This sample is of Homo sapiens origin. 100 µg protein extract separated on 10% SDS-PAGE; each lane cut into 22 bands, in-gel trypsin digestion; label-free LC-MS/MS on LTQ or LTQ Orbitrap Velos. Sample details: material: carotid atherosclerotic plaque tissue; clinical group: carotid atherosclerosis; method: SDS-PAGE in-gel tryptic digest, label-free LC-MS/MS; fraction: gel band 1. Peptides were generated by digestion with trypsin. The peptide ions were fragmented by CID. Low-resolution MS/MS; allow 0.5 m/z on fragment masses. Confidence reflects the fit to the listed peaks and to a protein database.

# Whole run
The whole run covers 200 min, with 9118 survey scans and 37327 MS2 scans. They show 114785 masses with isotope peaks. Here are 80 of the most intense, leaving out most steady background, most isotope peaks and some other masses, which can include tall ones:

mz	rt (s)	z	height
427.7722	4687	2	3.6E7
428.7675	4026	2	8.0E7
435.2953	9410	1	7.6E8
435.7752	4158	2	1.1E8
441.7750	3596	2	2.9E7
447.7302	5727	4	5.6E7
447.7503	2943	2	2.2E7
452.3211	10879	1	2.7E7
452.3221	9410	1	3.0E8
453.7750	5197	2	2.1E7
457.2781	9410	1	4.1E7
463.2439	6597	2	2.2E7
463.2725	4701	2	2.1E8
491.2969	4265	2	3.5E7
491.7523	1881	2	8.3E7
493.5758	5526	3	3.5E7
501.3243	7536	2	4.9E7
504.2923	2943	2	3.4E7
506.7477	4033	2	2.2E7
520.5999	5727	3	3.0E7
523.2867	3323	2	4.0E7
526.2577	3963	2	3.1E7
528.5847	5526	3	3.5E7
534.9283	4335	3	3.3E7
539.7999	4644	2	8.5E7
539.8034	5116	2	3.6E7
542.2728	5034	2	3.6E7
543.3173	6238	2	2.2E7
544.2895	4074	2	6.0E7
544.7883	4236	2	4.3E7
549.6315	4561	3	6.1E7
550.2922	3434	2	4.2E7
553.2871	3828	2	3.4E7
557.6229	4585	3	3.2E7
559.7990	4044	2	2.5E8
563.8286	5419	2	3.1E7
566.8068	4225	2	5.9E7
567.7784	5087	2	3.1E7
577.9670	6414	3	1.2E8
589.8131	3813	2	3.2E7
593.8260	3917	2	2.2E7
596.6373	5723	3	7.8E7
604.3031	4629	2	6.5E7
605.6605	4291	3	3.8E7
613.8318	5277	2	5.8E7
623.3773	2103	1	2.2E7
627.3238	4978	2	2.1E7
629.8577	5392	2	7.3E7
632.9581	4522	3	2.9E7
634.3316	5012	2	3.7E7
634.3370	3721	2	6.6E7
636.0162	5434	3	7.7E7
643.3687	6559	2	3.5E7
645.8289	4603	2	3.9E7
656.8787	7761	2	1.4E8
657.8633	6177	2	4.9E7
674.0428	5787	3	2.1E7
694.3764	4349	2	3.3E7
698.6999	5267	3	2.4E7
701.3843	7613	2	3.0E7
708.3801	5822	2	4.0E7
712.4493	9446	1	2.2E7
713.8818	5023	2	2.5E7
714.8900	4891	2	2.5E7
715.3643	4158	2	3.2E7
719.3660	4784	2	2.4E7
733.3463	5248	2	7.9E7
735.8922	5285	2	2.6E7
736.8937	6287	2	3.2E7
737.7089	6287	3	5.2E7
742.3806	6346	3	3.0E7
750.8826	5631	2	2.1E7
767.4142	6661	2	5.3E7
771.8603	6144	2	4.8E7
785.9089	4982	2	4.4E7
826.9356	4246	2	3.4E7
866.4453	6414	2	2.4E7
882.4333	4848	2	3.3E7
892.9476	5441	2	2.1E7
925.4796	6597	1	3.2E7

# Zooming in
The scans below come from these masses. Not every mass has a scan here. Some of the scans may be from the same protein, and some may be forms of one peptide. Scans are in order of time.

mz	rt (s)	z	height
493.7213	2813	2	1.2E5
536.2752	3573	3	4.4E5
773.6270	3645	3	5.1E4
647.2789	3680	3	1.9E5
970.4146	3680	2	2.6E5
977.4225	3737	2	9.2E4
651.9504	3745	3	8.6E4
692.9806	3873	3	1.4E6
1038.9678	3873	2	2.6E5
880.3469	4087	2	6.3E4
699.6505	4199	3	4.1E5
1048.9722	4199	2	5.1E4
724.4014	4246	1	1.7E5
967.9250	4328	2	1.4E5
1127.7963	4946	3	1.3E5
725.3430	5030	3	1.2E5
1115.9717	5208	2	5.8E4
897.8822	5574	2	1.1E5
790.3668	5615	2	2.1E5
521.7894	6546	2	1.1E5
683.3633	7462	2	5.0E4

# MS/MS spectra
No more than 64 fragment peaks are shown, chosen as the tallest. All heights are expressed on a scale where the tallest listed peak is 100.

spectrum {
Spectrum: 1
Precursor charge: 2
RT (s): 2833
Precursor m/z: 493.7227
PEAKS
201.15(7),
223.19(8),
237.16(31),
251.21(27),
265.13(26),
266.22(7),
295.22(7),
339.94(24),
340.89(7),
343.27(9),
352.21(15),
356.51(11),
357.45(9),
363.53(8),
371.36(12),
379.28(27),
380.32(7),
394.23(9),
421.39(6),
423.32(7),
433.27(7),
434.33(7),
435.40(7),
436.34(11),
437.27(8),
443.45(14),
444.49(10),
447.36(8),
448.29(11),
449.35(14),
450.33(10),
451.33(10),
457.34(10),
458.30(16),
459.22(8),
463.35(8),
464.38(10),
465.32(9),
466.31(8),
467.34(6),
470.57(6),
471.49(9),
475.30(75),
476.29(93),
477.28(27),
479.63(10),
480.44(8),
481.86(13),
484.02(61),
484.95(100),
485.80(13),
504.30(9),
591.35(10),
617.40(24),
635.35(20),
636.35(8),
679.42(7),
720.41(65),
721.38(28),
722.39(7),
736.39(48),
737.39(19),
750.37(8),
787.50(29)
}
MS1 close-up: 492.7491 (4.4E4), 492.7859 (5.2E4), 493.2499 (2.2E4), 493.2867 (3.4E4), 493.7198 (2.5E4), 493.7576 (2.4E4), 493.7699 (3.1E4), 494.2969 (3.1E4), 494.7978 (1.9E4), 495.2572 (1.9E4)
Matched peaks: no assignments
Likeliest peptide: unidentified

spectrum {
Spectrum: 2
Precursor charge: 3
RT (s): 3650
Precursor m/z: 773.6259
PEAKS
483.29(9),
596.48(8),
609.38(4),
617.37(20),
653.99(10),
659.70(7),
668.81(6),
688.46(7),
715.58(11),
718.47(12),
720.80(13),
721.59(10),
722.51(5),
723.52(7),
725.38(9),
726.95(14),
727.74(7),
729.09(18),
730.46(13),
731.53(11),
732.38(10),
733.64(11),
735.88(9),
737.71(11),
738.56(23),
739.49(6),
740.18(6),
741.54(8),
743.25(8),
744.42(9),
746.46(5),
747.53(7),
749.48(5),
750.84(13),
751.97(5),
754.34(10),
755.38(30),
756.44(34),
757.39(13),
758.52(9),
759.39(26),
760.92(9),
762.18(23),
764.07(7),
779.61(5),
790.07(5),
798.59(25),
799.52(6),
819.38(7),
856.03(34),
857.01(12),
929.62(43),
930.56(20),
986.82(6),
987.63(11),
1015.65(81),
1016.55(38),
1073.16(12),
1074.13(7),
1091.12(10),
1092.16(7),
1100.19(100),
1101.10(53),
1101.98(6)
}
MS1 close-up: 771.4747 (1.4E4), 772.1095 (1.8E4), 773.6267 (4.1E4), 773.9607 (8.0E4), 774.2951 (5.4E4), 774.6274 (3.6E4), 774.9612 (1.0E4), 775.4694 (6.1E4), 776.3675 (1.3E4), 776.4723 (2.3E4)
Matched peaks:
mz,ion
1015.65,y17++
929.62,y15++
856.03,y14++
798.59,y13++
750.84,b12++
1073.16,y18++
718.47,y12++
653.99,y11++
596.48,y10++
819.38,y7+
986.82,y16++
609.38,b5+
Likeliest peptide: C[+71.0371]DGDFDC[+57.0215]EDRTDEANC[+57.0215]PTK (confidence 90%)

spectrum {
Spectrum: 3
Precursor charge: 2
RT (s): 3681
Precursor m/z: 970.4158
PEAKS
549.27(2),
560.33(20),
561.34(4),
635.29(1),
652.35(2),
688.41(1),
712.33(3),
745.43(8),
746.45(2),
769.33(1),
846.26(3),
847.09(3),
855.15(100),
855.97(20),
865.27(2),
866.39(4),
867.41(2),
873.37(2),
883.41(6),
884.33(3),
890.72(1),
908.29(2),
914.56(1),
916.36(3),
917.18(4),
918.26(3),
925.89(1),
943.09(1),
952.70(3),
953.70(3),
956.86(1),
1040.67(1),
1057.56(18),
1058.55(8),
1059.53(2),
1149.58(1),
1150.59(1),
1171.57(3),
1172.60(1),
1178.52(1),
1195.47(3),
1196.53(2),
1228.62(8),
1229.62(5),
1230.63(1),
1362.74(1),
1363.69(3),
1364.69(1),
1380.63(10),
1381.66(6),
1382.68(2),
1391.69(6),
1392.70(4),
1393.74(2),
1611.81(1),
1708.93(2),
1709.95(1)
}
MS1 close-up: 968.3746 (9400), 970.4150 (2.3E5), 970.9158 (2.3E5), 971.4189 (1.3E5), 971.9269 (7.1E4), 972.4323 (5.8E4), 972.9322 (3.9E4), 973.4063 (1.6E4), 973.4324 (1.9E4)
Matched peaks:
mz,ion
855.15,y15++
560.33,y4+
1057.56,y9+
1380.63,b13+
1228.62,y11+
1058.55,y9+ isotope
745.43,y6+
1381.66,b13+ isotope
1391.69,y12+
883.41,b8+
1229.62,y11+ isotope
1392.70,y12+ isotope
561.34,y4+ isotope
866.39,b8-NH3+
1195.47,b11+
712.33,b6+
884.33,b8+ isotope
1363.69,b13-NH3+
1171.57,y10+
746.45,y6+ isotope
873.37,y7+
1196.53,b11+ isotope
867.41,b8-NH3+ isotope
1172.60,y10+ isotope
688.41,y5+
1364.69,b13-NH3+ isotope
Likeliest peptide: C[+57.0215]APGYYGNPSQGQPC[+57.0215]QR (confidence 99%)

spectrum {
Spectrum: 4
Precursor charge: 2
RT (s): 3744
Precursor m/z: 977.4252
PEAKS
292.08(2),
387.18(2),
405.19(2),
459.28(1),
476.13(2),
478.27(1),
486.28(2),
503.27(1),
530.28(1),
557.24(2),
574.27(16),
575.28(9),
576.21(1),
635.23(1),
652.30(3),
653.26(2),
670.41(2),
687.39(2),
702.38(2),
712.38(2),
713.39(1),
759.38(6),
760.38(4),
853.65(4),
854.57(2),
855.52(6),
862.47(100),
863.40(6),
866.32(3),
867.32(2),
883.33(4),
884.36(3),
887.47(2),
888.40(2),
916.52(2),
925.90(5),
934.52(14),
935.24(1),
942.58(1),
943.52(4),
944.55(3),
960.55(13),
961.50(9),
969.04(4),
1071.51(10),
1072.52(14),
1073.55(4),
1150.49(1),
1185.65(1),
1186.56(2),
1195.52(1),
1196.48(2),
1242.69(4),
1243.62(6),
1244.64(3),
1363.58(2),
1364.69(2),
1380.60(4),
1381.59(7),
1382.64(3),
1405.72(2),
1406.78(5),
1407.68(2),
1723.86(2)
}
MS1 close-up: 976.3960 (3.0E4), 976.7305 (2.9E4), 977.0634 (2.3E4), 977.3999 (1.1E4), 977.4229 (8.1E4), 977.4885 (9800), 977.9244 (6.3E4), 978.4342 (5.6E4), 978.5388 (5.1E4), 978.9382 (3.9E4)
Compared with scan 3, this peptide measures about 14.02 Da heavier. Recurring here: that scan's b8+, b11+ and b13+. Moved by the same mass: that scan's y4+ to 574.27, y5+ to 702.38, y6+ to 759.38, y7+ to 887.47, y9+ to 1071.51.
Matched peaks:
mz,ion
574.27,y4+
1071.51,y9+
759.38,y6+
1380.60,b13+
1242.69,y11+
883.33,b8+
866.32,b8-NH3+
1405.72,y12+
557.24,y4-NH3+
702.38,y5+
887.47,y7+
1363.58,b13-NH3+
1195.52,b11+
Likeliest peptide: C[+57.0215]APGYYGNPSQGQPC[+57.0215]QR[+14.0157] (confidence 85%); alternatively something unlisted (confidence 15%)

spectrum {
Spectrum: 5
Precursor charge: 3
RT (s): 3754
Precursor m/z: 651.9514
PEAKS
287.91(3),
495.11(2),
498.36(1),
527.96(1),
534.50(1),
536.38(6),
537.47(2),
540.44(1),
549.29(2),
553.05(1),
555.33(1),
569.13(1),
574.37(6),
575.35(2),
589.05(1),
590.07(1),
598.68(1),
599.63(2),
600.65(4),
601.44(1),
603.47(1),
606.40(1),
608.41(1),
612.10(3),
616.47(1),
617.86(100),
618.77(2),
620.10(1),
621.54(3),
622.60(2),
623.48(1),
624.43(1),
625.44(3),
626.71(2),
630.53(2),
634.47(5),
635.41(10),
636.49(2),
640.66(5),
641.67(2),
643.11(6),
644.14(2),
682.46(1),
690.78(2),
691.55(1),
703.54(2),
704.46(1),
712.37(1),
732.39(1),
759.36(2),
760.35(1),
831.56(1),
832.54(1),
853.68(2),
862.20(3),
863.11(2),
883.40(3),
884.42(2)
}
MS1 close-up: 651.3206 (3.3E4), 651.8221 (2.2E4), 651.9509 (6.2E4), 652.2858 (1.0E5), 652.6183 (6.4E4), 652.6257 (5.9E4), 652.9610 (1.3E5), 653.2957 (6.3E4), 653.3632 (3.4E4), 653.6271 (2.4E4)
Matched peaks:
mz,ion
617.86,b12-H2O++
536.38,y9++
574.37,y4+
883.40,b8+
862.20,y15++
287.91,y4++
549.29,b5+
575.35,y4+ isotope
759.36,y6+
884.42,b8+ isotope
760.35,y6+ isotope
Likeliest peptide: C[+57.0215]APGYYGNPSQGQPC[+71.0371]QR (confidence 35%); alternatively something unlisted (confidence 65%)

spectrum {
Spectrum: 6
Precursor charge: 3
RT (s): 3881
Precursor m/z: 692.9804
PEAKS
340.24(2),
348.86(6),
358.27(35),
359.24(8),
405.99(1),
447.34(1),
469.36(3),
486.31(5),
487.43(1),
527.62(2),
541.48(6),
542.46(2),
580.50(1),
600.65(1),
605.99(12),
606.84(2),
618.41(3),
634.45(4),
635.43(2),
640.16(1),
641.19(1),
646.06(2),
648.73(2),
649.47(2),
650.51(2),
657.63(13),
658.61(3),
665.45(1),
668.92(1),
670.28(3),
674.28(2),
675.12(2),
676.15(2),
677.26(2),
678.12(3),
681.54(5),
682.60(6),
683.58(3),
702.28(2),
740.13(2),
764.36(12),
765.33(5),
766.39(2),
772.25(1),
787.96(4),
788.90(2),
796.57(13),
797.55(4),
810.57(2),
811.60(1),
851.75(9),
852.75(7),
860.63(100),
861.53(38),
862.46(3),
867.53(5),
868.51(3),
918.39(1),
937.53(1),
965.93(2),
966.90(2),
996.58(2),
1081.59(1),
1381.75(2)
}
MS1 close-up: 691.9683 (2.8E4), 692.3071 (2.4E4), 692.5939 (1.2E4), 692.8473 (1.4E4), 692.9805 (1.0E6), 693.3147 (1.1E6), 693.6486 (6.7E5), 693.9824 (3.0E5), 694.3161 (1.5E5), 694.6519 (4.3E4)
Matched peaks:
mz,ion
860.63,b15++
358.27,y4+
796.57,b14++
657.63,y13++
764.36,b6+
605.99,b10++
851.75,b15-H2O++ or b15-NH3++
359.24,y4+ isotope
541.48,b9++
348.86,y7++
867.53,y9+
765.33,b6+ isotope
486.31,y5+
634.45,b11++
469.36,y5-NH3+
868.51,y9+ isotope
996.58,y10+
340.24,y4-H2O+
810.57,y8+
487.43,y5+ isotope
811.60,y8+ isotope
Likeliest peptide: RC[+57.0215]ESC[+57.0215]APGYEGNPIQPGGK (confidence 99%)

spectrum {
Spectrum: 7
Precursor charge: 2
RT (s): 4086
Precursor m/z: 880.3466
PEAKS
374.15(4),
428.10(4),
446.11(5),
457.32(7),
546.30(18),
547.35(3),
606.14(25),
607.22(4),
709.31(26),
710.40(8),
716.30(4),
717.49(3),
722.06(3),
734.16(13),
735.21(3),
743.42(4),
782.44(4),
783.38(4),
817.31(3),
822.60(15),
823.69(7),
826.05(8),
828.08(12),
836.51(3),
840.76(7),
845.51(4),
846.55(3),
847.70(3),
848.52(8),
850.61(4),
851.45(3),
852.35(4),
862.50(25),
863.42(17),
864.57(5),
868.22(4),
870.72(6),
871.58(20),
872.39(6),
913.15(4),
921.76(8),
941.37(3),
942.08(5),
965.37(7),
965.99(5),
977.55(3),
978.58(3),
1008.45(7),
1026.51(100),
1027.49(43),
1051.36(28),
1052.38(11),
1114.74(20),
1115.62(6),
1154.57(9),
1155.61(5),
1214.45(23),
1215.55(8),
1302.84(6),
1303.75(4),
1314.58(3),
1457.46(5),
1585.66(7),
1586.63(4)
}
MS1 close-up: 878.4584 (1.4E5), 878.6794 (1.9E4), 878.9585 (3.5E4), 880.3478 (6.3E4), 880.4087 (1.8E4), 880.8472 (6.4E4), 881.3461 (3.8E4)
Matched peaks:
mz,ion
1026.51,y9+
1027.49,y9+ isotope
1051.36,b8+
709.31,y6+
606.14,b4+
1214.45,b9+
871.58,parent-H2O++
546.30,y5+
734.16,b5+
1052.38,b8+ isotope
1154.57,y10+
1215.55,b9+ isotope
710.40,y6+ isotope
1585.66,b13+
1008.45,y9-H2O+
446.11,b3+
1155.61,y10+ isotope
1457.46,b12+
716.30,b5-H2O+
428.10,b3-H2O+
1586.63,b13+ isotope
607.22,b4+ isotope
374.15,y3+
735.21,b5+ isotope
547.35,y5+ isotope
1314.58,y11+
Likeliest peptide: [+27.9949]-C[+57.0215]EQC[+57.0215]QPGYYGDAQR (confidence 90%)

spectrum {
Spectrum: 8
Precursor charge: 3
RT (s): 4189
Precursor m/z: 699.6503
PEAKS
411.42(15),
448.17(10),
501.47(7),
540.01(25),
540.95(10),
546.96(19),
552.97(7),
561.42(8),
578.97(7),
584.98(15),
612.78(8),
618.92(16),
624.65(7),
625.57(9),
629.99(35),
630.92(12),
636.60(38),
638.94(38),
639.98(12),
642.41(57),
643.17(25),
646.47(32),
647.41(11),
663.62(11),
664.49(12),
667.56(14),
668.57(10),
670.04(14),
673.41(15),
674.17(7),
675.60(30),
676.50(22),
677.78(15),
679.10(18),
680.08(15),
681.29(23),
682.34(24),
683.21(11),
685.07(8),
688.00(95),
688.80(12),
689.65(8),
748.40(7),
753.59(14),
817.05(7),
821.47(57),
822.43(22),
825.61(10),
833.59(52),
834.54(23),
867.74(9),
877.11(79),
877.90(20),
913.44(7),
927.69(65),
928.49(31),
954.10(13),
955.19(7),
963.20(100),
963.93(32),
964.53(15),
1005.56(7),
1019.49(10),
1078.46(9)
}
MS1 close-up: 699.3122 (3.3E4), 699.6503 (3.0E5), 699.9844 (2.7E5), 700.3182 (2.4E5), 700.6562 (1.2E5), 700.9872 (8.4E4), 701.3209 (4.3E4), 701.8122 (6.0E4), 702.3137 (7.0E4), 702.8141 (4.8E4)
Matched peaks:
mz,ion
963.20,y16++
877.11,y14++
927.69,y15++
821.47,y7+
642.41,y16+++
833.59,y13++
638.94,b11++
629.99,b11-H2O++
675.60,y11++
540.01,y9++
822.43,y7+ isotope
411.42,y7++
753.59,y12++
1019.49,b9+
448.17,y4+
825.61,b14++
1078.46,y9+
561.42,y5+
748.40,b7+
Likeliest peptide: ATATSC[+57.0215]RPC[+71.0371]PC[+57.0215]PYIDASR (confidence 75%); alternatively something unlisted (confidence 25%)

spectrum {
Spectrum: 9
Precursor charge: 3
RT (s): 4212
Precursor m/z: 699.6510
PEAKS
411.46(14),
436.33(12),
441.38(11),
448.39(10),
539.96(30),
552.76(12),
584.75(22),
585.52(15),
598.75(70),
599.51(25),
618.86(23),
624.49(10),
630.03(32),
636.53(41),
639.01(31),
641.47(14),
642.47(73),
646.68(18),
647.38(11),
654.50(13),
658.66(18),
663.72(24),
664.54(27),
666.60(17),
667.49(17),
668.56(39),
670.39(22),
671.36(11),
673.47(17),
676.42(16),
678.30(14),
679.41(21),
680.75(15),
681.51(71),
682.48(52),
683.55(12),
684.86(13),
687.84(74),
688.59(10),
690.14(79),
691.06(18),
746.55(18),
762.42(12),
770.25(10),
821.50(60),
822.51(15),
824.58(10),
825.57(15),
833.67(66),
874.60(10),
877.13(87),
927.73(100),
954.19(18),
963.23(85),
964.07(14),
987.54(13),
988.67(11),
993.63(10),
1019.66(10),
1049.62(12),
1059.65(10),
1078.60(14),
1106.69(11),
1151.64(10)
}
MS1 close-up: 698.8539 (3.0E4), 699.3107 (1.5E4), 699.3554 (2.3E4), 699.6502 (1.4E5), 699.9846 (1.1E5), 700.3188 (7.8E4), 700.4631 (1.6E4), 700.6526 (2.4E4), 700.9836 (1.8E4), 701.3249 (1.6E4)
Matched peaks:
mz,ion
927.73,y15++
877.13,y14++
963.23,y16++
642.47,y16+++
833.67,y13++
821.50,y7+
668.56,y11++
639.01,b11++
539.96,y9++
746.55,y12++
822.51,y7+ isotope
825.57,b14++
411.46,y7++
1078.60,y9+
762.42,b7+
448.39,y4+
Likeliest peptide: ATATSC[+71.0371]RPC[+57.0215]PC[+57.0215]PYIDASR (confidence 90%)

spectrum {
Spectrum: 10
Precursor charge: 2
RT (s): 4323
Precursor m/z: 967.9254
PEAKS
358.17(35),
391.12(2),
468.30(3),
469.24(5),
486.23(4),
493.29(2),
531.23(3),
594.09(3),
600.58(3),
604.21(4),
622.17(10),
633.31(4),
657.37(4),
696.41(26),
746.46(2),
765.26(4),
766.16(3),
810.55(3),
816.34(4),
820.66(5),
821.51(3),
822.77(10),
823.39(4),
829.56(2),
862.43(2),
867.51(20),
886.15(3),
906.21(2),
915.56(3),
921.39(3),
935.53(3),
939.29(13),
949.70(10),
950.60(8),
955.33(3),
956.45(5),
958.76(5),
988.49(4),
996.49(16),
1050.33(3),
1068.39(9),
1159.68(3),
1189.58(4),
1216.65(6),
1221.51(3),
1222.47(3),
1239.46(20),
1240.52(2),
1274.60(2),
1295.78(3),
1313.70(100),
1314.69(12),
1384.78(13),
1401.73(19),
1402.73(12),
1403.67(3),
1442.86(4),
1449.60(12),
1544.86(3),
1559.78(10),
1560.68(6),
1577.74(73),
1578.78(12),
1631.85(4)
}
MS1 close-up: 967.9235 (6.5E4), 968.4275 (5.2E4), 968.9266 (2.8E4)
Against scan 6, the neutral mass is about 142.08 Da lighter. Shared peaks include that scan's y4+, y5+, y8+, y9+, y10+ and y13++. Moved by the same mass: scan 6's b6+ to 622.17 (b5+ here).
Matched peaks:
mz,ion
1313.70,y13+
1577.74,b14+
358.17,y4+
696.41,y7+
1239.46,b11+
867.51,y9+
996.49,y10+
1384.78,y14+
939.29,b8+
1449.60,b13+
1314.69,y13+ isotope
1578.78,b14+ isotope
1559.78,b14-H2O+
622.17,b5+
1068.39,b9+
1216.65,y12+
469.24,y5-NH3+
486.23,y5+
604.21,b5-H2O+
657.37,y13++
1631.85,y16+
816.34,y16++
1159.68,y11+
468.30,y5-H2O+
1544.86,y15+
1050.33,b9-H2O+
810.55,y8+
1295.78,y13-H2O+
1221.51,b11-H2O+
921.39,b8-H2O+
1240.52,b11+ isotope
391.12,b3+
Likeliest peptide: C[+57.0215]E[+14.0157]SC[+57.0215]APGYEGNPIQPGGK (confidence 90%)

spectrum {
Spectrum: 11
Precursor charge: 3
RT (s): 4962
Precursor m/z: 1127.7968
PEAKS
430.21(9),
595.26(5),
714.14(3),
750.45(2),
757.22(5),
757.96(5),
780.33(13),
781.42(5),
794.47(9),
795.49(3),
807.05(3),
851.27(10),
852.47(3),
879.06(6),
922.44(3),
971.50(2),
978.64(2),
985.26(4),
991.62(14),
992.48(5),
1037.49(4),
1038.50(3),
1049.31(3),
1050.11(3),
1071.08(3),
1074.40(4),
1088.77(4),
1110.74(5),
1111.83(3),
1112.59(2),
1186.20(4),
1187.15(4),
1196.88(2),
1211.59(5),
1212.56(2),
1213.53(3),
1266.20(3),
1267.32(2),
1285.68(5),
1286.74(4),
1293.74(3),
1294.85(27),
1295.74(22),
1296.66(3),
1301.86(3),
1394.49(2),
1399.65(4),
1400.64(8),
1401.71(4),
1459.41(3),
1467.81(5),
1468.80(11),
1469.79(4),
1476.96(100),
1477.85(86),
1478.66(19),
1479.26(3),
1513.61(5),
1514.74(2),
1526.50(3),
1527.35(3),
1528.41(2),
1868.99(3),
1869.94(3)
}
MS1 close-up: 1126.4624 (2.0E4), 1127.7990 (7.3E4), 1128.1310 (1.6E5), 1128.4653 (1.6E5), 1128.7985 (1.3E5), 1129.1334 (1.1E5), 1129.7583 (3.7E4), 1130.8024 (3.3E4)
Matched peaks:
mz,ion
1476.96,y27++
1294.85,y23++
991.62,y18++
780.33,y6+
851.27,y7+
430.21,b4+
794.47,b8+
1400.64,b13+
879.06,y16++
1513.61,y13+
595.26,y4+
1211.59,y10+
781.42,y6+ isotope
1037.49,y9+
1186.20,y21++
1401.71,b13+ isotope
1399.65,y25++
795.49,b8+ isotope
807.05,y14++
922.44,y8+
1038.50,y9+ isotope
1212.56,y10+ isotope
1514.74,y13+ isotope
978.64,b19++
Likeliest peptide: DSQVPGPIGC[+57.0215]NC[+57.0215]DPQGSVSSQC[+71.0371]DAAGQC[+57.0215]QC[+57.0215]K (confidence 90%)

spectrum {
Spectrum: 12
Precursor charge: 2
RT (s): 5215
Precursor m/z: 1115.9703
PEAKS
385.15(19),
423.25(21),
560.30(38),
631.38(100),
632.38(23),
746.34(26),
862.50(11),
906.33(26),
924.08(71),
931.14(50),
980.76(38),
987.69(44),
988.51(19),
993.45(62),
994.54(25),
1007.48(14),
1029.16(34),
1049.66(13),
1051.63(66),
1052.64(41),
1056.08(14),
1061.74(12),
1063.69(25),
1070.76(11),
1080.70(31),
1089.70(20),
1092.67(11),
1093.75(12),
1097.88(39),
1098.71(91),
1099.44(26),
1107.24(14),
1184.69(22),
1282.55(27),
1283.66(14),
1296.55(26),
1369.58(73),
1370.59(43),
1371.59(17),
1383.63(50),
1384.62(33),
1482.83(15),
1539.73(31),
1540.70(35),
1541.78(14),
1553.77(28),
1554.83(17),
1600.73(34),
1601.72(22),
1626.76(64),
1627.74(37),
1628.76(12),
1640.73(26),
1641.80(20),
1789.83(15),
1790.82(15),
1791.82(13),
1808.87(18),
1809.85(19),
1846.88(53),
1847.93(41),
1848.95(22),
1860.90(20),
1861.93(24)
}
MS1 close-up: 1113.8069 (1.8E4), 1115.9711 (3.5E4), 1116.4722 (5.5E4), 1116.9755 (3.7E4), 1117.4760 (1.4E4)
Matched peaks:
mz,ion
631.38,y5+
1369.58,y11+
924.08,y16++
1626.76,y14+
993.45,y8+
1846.88,y16+
1370.59,y11+ isotope
1847.93,y16+ isotope
560.30,y4+
980.76,y17++
1627.74,y14+ isotope
1540.70,y13+ isotope
1029.16,y18++ or b18++
1600.73,b14+
1539.73,y13+
1282.55,y10+
746.34,y6+
906.33,y7+
994.54,y8+ isotope
632.38,y5+ isotope
1601.72,b14+ isotope
423.25,y3+
1809.85,b16+ isotope
385.15,b3+
1808.87,b16+
1789.83,y15+
1482.83,y12+
1790.82,y15+ isotope
1107.24,parent-H2O++
1283.66,y10+ isotope
862.50,b8+
Likeliest peptide: C[+71.0371]PIGYSGLSC[+57.0215]ESC[+57.0215]DAHFTR (confidence 75%); alternatively something unlisted (confidence 25%)

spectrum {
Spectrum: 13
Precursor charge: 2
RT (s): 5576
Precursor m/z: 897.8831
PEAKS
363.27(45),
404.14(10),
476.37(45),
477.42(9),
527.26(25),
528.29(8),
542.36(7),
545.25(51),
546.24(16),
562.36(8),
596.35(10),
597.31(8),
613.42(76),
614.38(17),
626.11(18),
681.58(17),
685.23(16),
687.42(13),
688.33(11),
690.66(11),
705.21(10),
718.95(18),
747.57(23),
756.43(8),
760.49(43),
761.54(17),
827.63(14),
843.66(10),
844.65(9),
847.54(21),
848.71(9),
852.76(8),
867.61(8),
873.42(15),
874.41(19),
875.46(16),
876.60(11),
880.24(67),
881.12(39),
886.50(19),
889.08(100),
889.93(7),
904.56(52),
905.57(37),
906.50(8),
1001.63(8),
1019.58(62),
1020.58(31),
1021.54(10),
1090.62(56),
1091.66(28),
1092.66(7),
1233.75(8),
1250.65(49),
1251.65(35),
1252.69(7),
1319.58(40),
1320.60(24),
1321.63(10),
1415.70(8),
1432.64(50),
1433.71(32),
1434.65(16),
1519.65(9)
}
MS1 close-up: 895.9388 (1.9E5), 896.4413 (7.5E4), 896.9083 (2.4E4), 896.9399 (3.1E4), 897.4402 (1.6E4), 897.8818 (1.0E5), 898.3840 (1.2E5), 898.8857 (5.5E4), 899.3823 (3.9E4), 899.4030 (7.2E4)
Matched peaks:
mz,ion
889.08,parent-H2O++
613.42,y5+
1019.58,y9+
1090.62,y10+
904.56,y8+
545.25,b4+
1432.64,b12+
1250.65,y11+
363.27,y3+
476.37,y4+
760.49,y6+
1319.58,b11+
905.57,y8+ isotope
1251.65,y11+ isotope
1433.71,b12+ isotope
1020.58,y9+ isotope
1091.66,y10+ isotope
527.26,b4-H2O+
1320.60,b11+ isotope
747.57,y13++
847.54,y7+
886.50,y8-H2O+
874.41,b7-NH3+
626.11,y11++
681.58,y12-H2O++
614.38,y5+ isotope
761.54,y6+ isotope
546.24,b4+ isotope
873.42,b7-H2O+
827.63,y14++
687.42,b5-H2O+
690.66,y12++
705.21,b5+
596.35,y5-NH3+
1519.65,b13+
477.42,y4+ isotope
848.71,y7+ isotope
1415.70,b12-NH3+
1233.75,y11-NH3+
1001.63,y9-H2O+
Likeliest peptide: [+27.9949]-LC[+57.0215]NEC[+57.0215]ADGSFHLSTR (confidence 85%); alternatively something unlisted (confidence 15%)

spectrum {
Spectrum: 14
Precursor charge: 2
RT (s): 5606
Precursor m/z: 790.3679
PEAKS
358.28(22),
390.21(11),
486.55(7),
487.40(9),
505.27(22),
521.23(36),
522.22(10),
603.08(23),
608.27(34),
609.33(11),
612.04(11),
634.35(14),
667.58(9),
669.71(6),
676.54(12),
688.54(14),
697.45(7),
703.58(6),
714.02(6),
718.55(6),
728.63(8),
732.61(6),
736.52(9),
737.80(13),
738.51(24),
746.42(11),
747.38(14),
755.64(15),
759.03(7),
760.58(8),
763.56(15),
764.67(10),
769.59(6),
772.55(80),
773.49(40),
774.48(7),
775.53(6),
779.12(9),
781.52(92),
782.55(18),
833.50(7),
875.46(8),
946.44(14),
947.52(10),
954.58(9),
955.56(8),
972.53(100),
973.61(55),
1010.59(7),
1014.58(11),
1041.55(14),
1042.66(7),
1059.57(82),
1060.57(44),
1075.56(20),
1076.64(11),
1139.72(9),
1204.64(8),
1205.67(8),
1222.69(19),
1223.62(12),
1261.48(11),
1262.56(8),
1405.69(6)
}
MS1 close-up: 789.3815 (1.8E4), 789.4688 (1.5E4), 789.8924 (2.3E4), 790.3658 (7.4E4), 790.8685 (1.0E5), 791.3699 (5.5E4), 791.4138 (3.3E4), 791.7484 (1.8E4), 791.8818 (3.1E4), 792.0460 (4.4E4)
Matched peaks:
mz,ion
972.53,y9+
781.52,parent-H2O++
1059.57,y10+
973.61,y9+ isotope
1060.57,y10+ isotope
521.23,b4+
608.27,b5+
358.28,b3+
505.27,y5+
1075.56,b9+
1222.69,y11+
1041.55,y10-H2O+
634.35,y6+
747.38,y7+
946.44,b8+
1223.62,y11+ isotope
676.54,y12++
1261.48,b11+
612.04,y11++
390.21,y4+
609.33,b5+ isotope
1076.64,b9+ isotope
947.52,b8+ isotope
522.22,b4+ isotope
954.58,y9-H2O+
1262.56,b11+ isotope
1205.67,y11-NH3+
875.46,y8+
1204.64,y11-H2O+
1042.66,y10-H2O+ isotope
833.50,b7+
1405.69,b13+
Likeliest peptide: [+27.9949]-SIEYSPQLEDAGSR (confidence 90%)

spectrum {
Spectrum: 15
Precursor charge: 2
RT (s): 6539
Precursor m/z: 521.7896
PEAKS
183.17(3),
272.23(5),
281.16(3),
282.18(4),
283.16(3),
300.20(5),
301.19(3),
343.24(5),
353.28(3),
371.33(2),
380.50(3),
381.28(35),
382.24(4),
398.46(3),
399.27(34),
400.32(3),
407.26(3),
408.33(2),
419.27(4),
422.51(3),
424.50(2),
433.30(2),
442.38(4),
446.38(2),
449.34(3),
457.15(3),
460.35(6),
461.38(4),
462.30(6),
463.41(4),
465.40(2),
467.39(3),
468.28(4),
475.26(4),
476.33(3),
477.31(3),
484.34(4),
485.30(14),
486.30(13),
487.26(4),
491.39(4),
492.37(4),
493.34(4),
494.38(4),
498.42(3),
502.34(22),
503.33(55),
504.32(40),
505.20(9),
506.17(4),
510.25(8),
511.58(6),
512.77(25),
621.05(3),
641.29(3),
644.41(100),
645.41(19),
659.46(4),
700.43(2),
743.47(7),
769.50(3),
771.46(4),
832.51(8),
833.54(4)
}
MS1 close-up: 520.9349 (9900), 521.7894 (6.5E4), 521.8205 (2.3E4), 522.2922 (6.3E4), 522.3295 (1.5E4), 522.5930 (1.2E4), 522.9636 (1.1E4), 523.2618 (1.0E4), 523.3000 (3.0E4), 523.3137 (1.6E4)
Matched peaks:
mz,ion
644.41,y5+
381.28,b4-H2O+
399.27,b4+
512.77,parent-H2O++
645.41,y5+ isotope
300.20,b3+
382.24,b4-H2O+ isotope
282.18,b3-H2O+
419.27,y3+
771.46,b7+
400.32,b4+ isotope
Likeliest peptide: [+27.9949]-LGTVPQFPR (confidence 80%); alternatively something unlisted (confidence 20%)

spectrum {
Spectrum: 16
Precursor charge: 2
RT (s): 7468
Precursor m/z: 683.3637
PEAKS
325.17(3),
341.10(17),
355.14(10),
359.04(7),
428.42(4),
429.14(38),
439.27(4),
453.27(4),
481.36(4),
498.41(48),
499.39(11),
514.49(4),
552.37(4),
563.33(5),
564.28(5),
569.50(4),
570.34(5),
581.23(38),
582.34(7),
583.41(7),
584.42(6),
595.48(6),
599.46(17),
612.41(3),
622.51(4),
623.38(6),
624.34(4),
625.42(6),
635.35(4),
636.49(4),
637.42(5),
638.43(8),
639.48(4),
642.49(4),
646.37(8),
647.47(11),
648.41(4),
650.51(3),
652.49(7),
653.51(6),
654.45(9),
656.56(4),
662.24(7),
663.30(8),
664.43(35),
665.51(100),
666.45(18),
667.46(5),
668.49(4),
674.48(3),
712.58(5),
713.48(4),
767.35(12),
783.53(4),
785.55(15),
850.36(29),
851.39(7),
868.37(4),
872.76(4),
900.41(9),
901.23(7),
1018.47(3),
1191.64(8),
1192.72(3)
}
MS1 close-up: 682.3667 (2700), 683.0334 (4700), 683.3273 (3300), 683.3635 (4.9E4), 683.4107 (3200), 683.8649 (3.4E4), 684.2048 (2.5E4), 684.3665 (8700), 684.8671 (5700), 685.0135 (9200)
Matched peaks:
mz,ion
498.41,y4+
581.23,b4+
850.36,b7-H2O+
599.46,y5+
785.55,y7+
767.35,b6+
499.39,y4+ isotope
663.30,b5-NH3+
1191.64,b10+
563.33,b4-H2O+
868.37,b7+
453.27,b3+
481.36,y4-NH3+
1192.72,b10+ isotope
Likeliest peptide: [+27.9949]-FYNQVSTPLLR (confidence 85%); alternatively something unlisted (confidence 15%)

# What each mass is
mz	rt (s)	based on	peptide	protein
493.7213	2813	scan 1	not assigned	-
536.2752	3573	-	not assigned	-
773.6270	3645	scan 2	C[+71.0371]DGDFDC[+57.0215]EDRTDEANC[+57.0215]PTK	HSPG2
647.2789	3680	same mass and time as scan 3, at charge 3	C[+57.0215]APGYYGNPSQGQPC[+57.0215]QR	HSPG2
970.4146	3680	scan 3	C[+57.0215]APGYYGNPSQGQPC[+57.0215]QR	HSPG2
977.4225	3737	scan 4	C[+57.0215]APGYYGNPSQGQPC[+57.0215]QR[+14.0157]	HSPG2
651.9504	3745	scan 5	C[+57.0215]APGYYGNPSQGQPC[+71.0371]QR (only a guess)	HSPG2, if the peptide is right
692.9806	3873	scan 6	RC[+57.0215]ESC[+57.0215]APGYEGNPIQPGGK	HSPG2
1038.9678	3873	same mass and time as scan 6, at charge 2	RC[+57.0215]ESC[+57.0215]APGYEGNPIQPGGK	HSPG2
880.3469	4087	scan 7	[+27.9949]-C[+57.0215]EQC[+57.0215]QPGYYGDAQR	HSPG2
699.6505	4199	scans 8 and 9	ATATSC[+71.0371]RPC[+57.0215]PC[+57.0215]PYIDASR	HSPG2
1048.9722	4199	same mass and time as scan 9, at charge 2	ATATSC[+71.0371]RPC[+57.0215]PC[+57.0215]PYIDASR	HSPG2
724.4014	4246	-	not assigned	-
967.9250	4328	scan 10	C[+57.0215]E[+14.0157]SC[+57.0215]APGYEGNPIQPGGK	HSPG2
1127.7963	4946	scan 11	DSQVPGPIGC[+57.0215]NC[+57.0215]DPQGSVSSQC[+71.0371]DAAGQC[+57.0215]QC[+57.0215]K	HSPG2
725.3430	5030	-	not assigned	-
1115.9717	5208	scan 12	C[+71.0371]PIGYSGLSC[+57.0215]ESC[+57.0215]DAHFTR (uncertain)	HSPG2, if the peptide is right
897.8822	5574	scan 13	[+27.9949]-LC[+57.0215]NEC[+57.0215]ADGSFHLSTR	HSPG2
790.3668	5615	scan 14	[+27.9949]-SIEYSPQLEDAGSR	HSPG2
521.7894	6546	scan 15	[+27.9949]-LGTVPQFPR (uncertain)	HSPG2, if the peptide is right
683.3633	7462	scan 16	[+27.9949]-FYNQVSTPLLR	ITIH2

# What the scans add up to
- Scans 2, 3, 4, 6, 7, 9, 10, 11, 13 and 14: 9 peptides of Basement membrane-specific heparan sulfate proteoglycan core protein (HSPG2, P98160). These scans cover residues 93-106, 344-362, 806-823, 850-868, 902-916, 1187-1200 and 1249-1296 of its 4391 residues. Scans 5, 8, 12 and 15 may belong here too.